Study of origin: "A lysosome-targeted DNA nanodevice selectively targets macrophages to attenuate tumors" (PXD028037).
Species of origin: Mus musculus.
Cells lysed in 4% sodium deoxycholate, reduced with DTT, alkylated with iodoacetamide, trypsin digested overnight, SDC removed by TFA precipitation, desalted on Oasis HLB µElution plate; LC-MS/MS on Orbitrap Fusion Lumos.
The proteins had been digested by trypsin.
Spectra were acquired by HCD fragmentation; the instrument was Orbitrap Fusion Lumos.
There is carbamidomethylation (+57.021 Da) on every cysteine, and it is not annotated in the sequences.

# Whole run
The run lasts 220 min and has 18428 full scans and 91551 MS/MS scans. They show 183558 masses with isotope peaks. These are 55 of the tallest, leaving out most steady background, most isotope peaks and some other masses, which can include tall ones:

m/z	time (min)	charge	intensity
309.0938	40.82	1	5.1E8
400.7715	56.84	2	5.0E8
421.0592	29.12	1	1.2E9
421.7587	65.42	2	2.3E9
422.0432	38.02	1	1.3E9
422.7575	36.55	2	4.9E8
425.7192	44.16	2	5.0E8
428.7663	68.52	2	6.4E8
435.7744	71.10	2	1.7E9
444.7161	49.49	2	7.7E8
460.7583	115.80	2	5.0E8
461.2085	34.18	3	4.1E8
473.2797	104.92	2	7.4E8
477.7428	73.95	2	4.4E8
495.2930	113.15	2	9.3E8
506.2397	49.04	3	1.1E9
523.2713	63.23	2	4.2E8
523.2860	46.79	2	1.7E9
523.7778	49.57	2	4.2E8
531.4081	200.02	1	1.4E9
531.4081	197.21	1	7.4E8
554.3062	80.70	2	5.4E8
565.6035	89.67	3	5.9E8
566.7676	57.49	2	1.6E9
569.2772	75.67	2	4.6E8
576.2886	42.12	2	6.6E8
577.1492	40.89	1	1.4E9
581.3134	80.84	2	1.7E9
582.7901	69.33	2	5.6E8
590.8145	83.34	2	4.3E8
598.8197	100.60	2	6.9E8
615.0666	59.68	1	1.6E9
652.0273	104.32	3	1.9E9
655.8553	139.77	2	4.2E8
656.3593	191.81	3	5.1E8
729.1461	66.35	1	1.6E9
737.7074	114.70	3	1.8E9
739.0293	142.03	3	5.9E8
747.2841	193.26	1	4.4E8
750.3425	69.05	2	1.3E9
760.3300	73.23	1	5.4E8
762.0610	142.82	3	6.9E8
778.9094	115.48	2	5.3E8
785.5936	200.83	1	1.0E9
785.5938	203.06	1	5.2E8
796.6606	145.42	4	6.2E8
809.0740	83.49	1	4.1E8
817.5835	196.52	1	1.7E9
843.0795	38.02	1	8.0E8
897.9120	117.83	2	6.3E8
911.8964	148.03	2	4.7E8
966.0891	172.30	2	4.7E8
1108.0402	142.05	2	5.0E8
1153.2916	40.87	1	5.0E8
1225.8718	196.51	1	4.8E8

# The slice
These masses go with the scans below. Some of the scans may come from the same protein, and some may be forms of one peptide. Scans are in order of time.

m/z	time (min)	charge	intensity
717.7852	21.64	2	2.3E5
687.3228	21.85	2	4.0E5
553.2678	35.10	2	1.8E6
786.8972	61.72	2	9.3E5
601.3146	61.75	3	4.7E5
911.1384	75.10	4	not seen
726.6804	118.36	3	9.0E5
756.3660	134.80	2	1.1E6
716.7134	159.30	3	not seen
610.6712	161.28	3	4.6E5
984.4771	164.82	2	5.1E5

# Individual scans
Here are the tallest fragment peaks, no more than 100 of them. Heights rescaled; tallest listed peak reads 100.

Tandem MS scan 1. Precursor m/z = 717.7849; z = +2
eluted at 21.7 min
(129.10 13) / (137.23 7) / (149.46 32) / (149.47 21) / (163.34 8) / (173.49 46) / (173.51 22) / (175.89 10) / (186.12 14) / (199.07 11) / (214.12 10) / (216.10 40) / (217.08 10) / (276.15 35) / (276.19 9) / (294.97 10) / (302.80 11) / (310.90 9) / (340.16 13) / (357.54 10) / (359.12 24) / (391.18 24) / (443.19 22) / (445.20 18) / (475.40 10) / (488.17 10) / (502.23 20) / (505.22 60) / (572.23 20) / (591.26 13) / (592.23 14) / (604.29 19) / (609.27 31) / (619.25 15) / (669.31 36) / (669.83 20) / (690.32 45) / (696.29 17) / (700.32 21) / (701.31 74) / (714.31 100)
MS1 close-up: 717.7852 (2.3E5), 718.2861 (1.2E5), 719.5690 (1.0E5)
Ranked matches:
- SQSSDSEPDGPGGQS, 0.90
Source protein: Cytochrome b-245 chaperone 1 (Cybc1, Q3TYS2)
Annotated peaks: 445.20 (y(5)), 502.23 (y(6)), 714.31 (y(8)), 216.10 (b(2)), 217.08 (y(2)-NH3), 696.29 (y(8)-H2O), 199.07 (b(2)-NH3), 488.17 (b(5)-NH3), 340.16 (int(PGGQ))

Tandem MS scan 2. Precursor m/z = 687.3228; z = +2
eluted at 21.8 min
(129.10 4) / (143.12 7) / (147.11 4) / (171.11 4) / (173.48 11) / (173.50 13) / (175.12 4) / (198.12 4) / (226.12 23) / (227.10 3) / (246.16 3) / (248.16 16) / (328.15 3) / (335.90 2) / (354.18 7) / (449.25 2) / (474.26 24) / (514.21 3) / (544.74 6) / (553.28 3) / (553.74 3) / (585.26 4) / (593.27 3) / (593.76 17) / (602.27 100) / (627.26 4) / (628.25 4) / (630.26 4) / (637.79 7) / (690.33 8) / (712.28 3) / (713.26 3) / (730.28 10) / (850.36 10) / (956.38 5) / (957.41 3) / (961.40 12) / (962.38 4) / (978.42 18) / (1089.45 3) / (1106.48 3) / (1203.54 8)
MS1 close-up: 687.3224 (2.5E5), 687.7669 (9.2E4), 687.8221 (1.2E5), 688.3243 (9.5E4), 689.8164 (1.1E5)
Ranked matches:
- VAPQQCSEPETK, 0.99
Source protein: Rab-like protein 6 (Rabl6, Q5U3K5)
Annotated peaks: 147.11 (y(1)), 248.16 (y(2)), 474.26 (y(4)), 690.33 (y(6)), 850.36 (y(7)), 978.42 (y(8)), 1106.48 (y(9)), 553.74 (y(9)(2+)), 1203.54 (y(10)), 602.27 (y(10)(2+)), 637.79 (y(11)(2+)), 171.11 (b(2)), 129.10 (y(1)-H2O), 961.40 (y(8)-NH3), 1089.45 (y(9)-NH3), 544.74 (y(9)-H2O(2+)), 593.27 (y(10)-H2O(2+)), 593.76 (y(10)-NH3(2+)), 143.12 (a(2)), 198.12 (int(PQ-CO)), 226.12 (int(PQ)), 227.10 (int(EP)), 328.15 (int(PET)), 354.18 (int(PQQ)), 514.21 (int(PQQC)), 730.28 (int(PQQCSE))

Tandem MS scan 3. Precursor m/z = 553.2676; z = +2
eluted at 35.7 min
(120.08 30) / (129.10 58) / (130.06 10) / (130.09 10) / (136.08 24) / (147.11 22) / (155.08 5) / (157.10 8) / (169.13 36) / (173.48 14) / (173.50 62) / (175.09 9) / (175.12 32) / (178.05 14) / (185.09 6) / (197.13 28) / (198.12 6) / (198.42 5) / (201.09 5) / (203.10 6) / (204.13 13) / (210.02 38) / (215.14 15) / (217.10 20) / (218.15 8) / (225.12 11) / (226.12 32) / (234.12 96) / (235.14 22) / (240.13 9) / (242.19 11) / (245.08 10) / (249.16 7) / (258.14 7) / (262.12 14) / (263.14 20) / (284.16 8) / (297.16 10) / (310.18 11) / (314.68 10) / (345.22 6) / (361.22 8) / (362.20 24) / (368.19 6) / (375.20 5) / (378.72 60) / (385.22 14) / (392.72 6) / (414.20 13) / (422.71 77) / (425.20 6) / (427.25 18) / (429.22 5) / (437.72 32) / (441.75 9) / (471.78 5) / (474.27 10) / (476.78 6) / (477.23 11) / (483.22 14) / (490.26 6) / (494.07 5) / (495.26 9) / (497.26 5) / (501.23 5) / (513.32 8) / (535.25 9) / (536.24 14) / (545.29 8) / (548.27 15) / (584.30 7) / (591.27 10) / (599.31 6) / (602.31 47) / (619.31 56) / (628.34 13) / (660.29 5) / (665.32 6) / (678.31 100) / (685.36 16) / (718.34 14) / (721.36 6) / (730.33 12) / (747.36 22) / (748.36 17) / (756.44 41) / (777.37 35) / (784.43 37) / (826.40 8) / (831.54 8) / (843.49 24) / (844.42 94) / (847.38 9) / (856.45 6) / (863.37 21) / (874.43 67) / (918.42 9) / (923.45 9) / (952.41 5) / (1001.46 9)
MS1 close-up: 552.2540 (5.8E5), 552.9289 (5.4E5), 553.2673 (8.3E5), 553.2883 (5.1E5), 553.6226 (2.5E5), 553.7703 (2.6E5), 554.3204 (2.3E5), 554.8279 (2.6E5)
Ranked matches:
- NFPQAAN(deam)GSAK, 0.99
Source protein: Acyl-protein thioesterase 2 (Lypla2, Q9WTL7)
Annotated peaks: 147.11 (y(1)), 218.15 (y(2)), 362.20 (y(4)), 477.23 (y(5)), 548.27 (y(6)), 619.31 (y(7)), 747.36 (y(8)), 844.42 (y(9)), 422.71 (y(9)(2+)), 262.12 (b(2)), 129.10 (y(1)-H2O), 130.09 (y(1)-NH3), 730.33 (y(8)-NH3), 826.40 (y(9)-H2O), 414.20 (y(9)-NH3(2+)), 234.12 (a(2)), 297.16 (int(PQA)), 368.19 (int(PQAA)), 483.22 (int(PQAAN(deam))), 120.08 (Imm-F)

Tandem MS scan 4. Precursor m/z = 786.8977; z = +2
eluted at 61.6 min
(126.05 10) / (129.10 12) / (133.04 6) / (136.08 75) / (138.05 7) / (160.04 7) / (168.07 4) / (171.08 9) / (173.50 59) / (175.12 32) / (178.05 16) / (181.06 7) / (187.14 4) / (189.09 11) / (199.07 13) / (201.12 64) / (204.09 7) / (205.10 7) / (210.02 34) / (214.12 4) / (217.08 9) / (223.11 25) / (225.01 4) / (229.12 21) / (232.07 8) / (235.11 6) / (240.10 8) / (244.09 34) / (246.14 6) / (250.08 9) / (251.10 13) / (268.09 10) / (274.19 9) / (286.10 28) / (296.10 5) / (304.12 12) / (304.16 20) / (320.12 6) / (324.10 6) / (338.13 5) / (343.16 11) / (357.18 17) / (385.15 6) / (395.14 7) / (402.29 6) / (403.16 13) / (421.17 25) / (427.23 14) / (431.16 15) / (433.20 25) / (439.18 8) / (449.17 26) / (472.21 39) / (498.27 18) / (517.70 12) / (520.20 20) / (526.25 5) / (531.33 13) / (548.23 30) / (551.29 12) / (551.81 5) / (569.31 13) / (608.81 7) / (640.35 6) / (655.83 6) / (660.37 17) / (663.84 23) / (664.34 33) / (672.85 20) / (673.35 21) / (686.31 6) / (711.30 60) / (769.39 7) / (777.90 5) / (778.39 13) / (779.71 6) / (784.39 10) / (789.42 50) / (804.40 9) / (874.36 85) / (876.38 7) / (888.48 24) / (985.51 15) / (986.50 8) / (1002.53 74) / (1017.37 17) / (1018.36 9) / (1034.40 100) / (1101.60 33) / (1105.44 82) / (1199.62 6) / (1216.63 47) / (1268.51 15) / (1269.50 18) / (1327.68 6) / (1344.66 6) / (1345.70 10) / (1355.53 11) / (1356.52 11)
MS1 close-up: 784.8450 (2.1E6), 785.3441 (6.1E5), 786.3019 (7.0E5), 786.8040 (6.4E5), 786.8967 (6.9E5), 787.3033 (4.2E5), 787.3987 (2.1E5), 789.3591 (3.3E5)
Ranked matches:
- DIQDVNVEEEKVR, 0.99
Source protein: Cytochrome b-245 chaperone 1 (Cybc1, Q3TYS2)
Annotated peaks: 175.12 (y(1)), 274.19 (y(2)), 402.29 (y(3)), 531.33 (y(4)), 660.37 (y(5)), 789.42 (y(6)), 888.48 (y(7)), 1002.53 (y(8)), 1101.60 (y(9)), 551.29 (y(9)(2+)), 1216.63 (y(10)), 608.81 (y(10)(2+)), 1344.66 (y(11)), 672.85 (y(11)(2+)), 229.12 (b(2)), 357.18 (b(3)), 472.21 (b(4)), 784.39 (b(7)), 985.51 (y(8)-NH3), 1199.62 (y(10)-NH3), 1327.68 (y(11)-NH3), 663.84 (y(11)-H2O(2+)), 664.34 (y(11)-NH3(2+)), 201.12 (a(2)), 777.90 (precursor-H2O(2+)), 778.39 (precursor-NH3(2+)), 343.16 (int(QDV)), 673.35 (y(11)(2+)+i)
Probable second peptide in the scan: ESSYACYYDEER, 2+, precursor 786.30. Ions: 217.08 (b(2)), 304.12 (b(3)), 304.16 (y(2)), 433.20 (y(3)), 548.23 (y(4)), 711.30 (y(5)), 874.36 (y(6)), 1034.40 (y(7)), 1105.44 (y(8)), 1355.53 (y(10))

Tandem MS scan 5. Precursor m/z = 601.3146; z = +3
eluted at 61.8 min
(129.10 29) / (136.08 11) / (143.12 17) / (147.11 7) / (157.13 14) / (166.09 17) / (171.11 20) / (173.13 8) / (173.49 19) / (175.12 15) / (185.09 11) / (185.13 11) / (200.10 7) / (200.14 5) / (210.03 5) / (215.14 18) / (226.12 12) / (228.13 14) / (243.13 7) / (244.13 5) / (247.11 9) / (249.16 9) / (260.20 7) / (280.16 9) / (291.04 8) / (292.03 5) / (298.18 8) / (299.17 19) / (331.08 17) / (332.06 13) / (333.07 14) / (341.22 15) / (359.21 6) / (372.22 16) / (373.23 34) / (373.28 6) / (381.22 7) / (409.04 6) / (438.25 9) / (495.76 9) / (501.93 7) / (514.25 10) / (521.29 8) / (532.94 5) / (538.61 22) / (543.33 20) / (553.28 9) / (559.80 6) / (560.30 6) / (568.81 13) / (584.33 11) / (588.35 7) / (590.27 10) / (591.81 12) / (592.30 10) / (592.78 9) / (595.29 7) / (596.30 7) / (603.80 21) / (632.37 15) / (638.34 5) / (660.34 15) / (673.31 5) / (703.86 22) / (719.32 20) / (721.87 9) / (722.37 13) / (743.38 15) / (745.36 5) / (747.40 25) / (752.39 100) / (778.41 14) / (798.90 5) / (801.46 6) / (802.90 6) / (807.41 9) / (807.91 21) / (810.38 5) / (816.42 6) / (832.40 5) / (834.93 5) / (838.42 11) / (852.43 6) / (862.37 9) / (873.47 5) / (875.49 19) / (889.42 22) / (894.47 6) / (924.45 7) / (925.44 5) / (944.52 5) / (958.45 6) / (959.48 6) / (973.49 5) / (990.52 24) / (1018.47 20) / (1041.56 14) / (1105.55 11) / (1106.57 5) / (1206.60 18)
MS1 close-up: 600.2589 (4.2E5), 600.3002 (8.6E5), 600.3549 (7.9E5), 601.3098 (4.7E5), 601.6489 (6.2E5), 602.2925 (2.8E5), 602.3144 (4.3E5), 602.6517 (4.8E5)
Ranked matches:
- VAQPSITDN(deam)KDGTVTVR, 0.99
Source protein: Filamin-A (Flna, Q8BTM8)
Annotated peaks: 175.12 (y(1)), 632.37 (y(6)), 747.40 (y(7)), 875.49 (y(8)), 438.25 (y(8)(2+)), 990.52 (y(9)), 495.76 (y(9)(2+)), 1105.55 (y(10)), 553.28 (y(10)(2+)), 1206.60 (y(11)), 603.80 (y(11)(2+)), 660.34 (y(12)(2+)), 703.86 (y(13)(2+)), 752.39 (y(14)(2+)), 501.93 (y(14)(3+)), 816.42 (y(15)(2+)), 171.11 (b(2)), 299.17 (b(3)), 973.49 (y(9)-NH3), 595.29 (y(11)-NH3(2+)), 743.38 (y(14)-H2O(2+)), 807.41 (y(15)-H2O(2+)), 807.91 (y(15)-NH3(2+)), 143.12 (a(2)), 280.16 (int(PSI-H2O)), 298.18 (int(PSI)), 514.25 (int(PSITD))

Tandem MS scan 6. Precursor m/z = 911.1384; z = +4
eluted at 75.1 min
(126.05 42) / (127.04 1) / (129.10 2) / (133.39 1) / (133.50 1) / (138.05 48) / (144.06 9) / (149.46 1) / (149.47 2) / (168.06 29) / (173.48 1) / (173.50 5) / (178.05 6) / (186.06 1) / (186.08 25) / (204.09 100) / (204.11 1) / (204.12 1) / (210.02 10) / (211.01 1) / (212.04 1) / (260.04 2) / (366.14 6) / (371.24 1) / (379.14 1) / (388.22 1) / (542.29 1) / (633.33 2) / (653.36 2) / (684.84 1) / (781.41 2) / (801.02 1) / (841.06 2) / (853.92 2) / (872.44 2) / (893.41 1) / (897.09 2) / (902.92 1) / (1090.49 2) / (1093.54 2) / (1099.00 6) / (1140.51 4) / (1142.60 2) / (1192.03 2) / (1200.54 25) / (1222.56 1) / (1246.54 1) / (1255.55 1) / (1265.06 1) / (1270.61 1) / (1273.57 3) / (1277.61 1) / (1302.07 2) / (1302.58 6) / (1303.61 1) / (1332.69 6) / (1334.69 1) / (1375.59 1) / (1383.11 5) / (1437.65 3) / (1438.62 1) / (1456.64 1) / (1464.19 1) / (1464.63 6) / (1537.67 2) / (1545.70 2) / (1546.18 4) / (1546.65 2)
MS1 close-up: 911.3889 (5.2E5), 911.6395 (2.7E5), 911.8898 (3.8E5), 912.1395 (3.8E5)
Ranked matches:
- SQTN(HexNAc4Hex3Fuc1)LTDCPFHDQPHLMR, 0.90
Source protein: Cystatin-C (Cst3, P21460)
Annotated peaks: 653.36 (y(5)), 781.41 (y(6)), 1277.61 (y(10)), 1437.65 (y(11)), 138.05 (oxonium HexNAc fragment), 144.06 (oxonium HexNAc fragment), 168.06 (oxonium HexNAc-2H2O), 186.08 (oxonium HexNAc-H2O), 204.09 (oxonium HexNAc), 366.14 (oxonium HexHexNAc), 1099.00 (Y0(2+)), 1200.54 (Y1(2+)), 1273.57 (Y1+Fuc(2+)), 1302.07 (Y2(2+)), 1383.11 (Y3(2+)), 1302.58 (Y2(2+)+i)

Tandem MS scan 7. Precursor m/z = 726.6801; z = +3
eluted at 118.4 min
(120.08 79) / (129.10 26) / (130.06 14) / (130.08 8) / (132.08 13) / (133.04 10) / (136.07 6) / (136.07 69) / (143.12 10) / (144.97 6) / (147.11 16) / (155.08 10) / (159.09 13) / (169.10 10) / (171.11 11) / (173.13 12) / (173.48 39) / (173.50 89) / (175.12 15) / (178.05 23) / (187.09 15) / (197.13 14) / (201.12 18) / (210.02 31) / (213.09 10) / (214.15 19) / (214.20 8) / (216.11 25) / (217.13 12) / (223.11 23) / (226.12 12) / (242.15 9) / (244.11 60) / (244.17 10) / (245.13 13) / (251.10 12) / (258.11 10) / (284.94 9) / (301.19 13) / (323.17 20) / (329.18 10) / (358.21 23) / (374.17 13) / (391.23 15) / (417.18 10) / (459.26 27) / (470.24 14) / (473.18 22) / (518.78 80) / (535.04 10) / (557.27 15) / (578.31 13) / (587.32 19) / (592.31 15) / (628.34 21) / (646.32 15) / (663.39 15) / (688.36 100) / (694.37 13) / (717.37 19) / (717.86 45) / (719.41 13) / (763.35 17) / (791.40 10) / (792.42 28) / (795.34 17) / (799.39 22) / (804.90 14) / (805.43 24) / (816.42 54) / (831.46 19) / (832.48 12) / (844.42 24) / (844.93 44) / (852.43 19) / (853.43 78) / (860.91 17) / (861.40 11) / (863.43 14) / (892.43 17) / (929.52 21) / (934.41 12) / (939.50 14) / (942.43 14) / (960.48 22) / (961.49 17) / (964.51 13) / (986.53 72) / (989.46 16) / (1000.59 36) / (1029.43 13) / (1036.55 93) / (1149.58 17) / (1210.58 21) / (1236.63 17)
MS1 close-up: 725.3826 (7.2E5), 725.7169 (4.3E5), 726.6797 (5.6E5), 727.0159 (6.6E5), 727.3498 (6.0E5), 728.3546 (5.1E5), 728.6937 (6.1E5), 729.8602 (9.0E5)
Ranked matches:
- GWNDPPQFSYGLQTQTGGPK, 0.99
Source protein: Steroid receptor RNA activator 1 (Sra1, Q80VJ2)
Annotated peaks: 147.11 (y(1)), 244.17 (y(2)), 301.19 (y(3)), 358.21 (y(4)), 459.26 (y(5)), 587.32 (y(6)), 688.36 (y(7)), 816.42 (y(8)), 929.52 (y(9)), 986.53 (y(10)), 1149.58 (y(11)), 1236.63 (y(12)), 804.90 (y(15)(2+)), 853.43 (y(16)(2+)), 244.11 (b(2)), 473.18 (b(4)), 795.34 (b(7)), 1029.43 (b(9)), 129.10 (y(1)-H2O), 130.08 (y(1)-NH3), 799.39 (y(8)-NH3), 844.42 (y(16)-H2O(2+)), 844.93 (y(16)-NH3(2+)), 216.11 (a(2)), 143.12 (int(GL-CO)), 155.08 (int(GP)), 171.11 (int(GL)), 213.09 (int(DP)), 214.15 (int(LQ-CO)), 223.11 (int(SY-CO)), 226.12 (int(PQ)), 242.15 (int(LQ)), 251.10 (int(SY)), 323.17 (int(PPQ)), 470.24 (int(PPQF)), 557.27 (int(PPQFS)), 120.08 (Imm-F), 136.07 (Imm-Y), 159.09 (Imm-W)

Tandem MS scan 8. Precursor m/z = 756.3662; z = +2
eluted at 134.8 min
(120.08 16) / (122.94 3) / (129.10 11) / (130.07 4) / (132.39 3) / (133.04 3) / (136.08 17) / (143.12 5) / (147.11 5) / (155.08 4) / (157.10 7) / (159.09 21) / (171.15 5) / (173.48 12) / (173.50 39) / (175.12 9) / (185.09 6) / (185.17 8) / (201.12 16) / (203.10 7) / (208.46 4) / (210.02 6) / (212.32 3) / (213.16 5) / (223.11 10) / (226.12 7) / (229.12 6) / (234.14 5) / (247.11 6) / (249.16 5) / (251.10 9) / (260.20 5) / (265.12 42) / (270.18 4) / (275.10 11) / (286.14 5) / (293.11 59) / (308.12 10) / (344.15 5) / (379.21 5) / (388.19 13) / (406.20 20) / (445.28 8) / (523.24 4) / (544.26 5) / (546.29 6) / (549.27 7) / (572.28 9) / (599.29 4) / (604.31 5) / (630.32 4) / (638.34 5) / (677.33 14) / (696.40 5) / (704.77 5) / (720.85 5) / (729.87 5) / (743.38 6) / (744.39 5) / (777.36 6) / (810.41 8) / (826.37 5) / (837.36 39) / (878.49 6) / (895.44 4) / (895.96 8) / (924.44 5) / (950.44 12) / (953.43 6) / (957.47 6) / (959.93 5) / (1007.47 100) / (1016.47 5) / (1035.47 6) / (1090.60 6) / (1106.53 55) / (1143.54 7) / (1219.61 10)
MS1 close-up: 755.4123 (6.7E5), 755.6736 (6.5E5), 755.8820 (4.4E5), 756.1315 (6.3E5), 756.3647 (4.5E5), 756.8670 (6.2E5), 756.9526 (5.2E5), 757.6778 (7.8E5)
Ranked matches:
- EYIVGLCMEIER, 0.99
Source protein: Coatomer subunit alpha (Copa, Q8CIE6)
Annotated peaks: 175.12 (y(1)), 546.29 (y(4)), 677.33 (y(5)), 837.36 (y(6)), 950.44 (y(7)), 1007.47 (y(8)), 1106.53 (y(9)), 1219.61 (y(10)), 293.11 (b(2)), 406.20 (b(3)), 275.10 (b(2)-H2O), 388.19 (b(3)-H2O), 265.12 (a(2)), 129.10 (int(VG-CO)), 157.10 (int(VG)), 185.17 (int(IV-CO)), 213.16 (int(IV)), 270.18 (int(IVG)), 133.04 (Imm-C(cam)), 136.08 (Imm-Y)

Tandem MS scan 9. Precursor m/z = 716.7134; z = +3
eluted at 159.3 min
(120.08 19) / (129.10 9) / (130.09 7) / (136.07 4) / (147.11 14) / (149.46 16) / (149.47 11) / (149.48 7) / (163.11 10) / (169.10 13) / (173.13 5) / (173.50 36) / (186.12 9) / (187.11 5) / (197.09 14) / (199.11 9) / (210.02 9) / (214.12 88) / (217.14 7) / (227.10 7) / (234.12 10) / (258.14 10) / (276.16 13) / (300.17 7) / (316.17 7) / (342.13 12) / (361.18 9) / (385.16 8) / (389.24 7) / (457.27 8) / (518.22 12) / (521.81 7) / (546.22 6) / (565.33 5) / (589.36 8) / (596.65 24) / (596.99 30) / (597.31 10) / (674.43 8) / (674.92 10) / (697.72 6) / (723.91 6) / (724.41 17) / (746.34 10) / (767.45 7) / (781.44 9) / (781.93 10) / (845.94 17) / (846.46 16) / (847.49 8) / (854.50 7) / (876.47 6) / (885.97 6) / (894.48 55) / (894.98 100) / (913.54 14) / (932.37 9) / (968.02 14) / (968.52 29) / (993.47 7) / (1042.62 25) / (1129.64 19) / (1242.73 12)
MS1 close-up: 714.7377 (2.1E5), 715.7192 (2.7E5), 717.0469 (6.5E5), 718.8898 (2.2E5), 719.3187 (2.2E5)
Ranked matches:
- VNFPENGFLSPDKLSLLEK isolated at M+1, 0.90
Source protein: DnaJ homolog subfamily A member 1 (Dnaja1, P63037)
Annotated peaks: 147.11 (y(1)), 276.16 (y(2)), 389.24 (y(3)), 589.36 (y(5)), 1042.62 (y(9)), 521.81 (y(9)(2+)), 1129.64 (y(10)), 565.33 (y(10)(2+)), 1242.73 (y(11)), 723.91 (y(13)(2+)), 214.12 (b(2)), 361.18 (b(3)), 129.10 (y(1)-H2O), 130.09 (y(1)-NH3), 258.14 (y(2)-H2O), 197.09 (b(2)-NH3), 186.12 (a(2)), 120.08 (Imm-F), 724.41 (y(13)(2+)+i)

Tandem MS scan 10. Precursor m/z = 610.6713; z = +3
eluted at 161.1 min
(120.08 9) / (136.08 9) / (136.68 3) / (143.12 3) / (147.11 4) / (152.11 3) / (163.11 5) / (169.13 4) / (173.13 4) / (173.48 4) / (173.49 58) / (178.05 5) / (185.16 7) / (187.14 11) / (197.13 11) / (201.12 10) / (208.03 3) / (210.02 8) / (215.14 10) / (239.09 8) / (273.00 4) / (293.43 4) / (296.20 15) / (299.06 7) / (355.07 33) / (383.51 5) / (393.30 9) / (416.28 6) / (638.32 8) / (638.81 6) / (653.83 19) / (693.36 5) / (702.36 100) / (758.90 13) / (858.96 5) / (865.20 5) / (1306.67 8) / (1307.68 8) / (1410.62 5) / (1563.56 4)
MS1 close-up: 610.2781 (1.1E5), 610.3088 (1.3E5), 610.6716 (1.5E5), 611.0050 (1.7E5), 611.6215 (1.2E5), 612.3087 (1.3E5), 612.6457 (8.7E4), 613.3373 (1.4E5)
Ranked matches:
- LTVLPPELGNLDLTGQK plus a sodium ion in place of a proton (+21.982 Da), site not determined, 0.40
Source protein: Ras suppressor protein 1 (Rsu1, Q01730), if the peptide is right
Annotated peaks: 147.11 (y(1)), 1306.67 (y(12)), 653.83 (y(12)(2+)), 702.36 (y(13)(2+)), 758.90 (y(14)(2+)), 858.96 (y(16)(2+)), 215.14 (b(2)), 693.36 (y(13)-H2O(2+)), 197.13 (b(2)-H2O), 296.20 (b(3)-H2O), 187.14 (a(2)), 173.13 (int(TV-CO)), 201.12 (int(TV)), 1307.68 (y(12)+i)

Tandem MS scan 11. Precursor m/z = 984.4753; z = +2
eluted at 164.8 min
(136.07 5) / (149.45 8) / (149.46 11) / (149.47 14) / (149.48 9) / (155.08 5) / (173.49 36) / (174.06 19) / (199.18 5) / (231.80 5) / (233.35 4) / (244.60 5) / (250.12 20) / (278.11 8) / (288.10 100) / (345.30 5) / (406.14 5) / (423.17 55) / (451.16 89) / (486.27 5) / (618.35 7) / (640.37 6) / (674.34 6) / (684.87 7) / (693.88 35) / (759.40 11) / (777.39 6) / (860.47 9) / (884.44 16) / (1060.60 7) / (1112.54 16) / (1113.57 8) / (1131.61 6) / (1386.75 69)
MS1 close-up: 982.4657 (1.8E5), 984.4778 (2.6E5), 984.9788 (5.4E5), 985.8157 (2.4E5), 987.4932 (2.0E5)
Ranked matches:
- (ac)-MNYMPGTASLIEDIDKK, 0.99
Source protein: U6 snRNA-associated Sm-like protein LSm1 (Lsm1, Q8VC85)
Annotated peaks: 618.35 (y(5)), 860.47 (y(7)), 1060.60 (y(9)), 1131.61 (y(10)), 1386.75 (y(13)), 693.88 (y(13)(2+)), 759.40 (y(14)(2+)), 174.06 (b(1)), 288.10 (b(2)), 451.16 (b(3)), 684.87 (y(13)-H2O(2+)), 423.17 (a(3)), 155.08 (int(PG)), 250.12 (int(NY-CO)), 278.11 (int(NY)), 136.07 (Imm-Y)

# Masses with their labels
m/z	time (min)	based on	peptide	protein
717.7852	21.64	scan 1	SQSSDSEPDGPGGQS	Cybc1
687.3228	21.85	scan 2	VAPQQCSEPETK	Rabl6
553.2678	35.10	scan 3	NFPQAAN(deam)GSAK	Lypla2
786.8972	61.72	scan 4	DIQDVNVEEEKVR	Cybc1
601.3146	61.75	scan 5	VAQPSITDN(deam)KDGTVTVR	Flna
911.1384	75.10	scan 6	SQTN(HexNAc4Hex3Fuc1)LTDCPFHDQPHLMR	Cst3
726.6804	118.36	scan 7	GWNDPPQFSYGLQTQTGGPK	Sra1
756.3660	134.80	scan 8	EYIVGLCMEIER	Copa
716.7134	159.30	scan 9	VNFPENGFLSPDKLSLLEK isolated at M+1	Dnaja1
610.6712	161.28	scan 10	LTVLPPELGNLDLTGQK and a sodium ion in place of a proton (+21.982 Da), position not fixed by the fragments (only a guess)	Rsu1, if the peptide is right
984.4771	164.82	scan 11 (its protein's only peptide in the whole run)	(ac)-MNYMPGTASLIEDIDKK	Lsm1 (rests on one peptide)

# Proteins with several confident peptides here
- Scans 1 and 4: 2 peptides of Cytochrome b-245 chaperone 1 (Cybc1, Q3TYS2). These scans cover residues 106-118 and 173-187 of its 187 residues.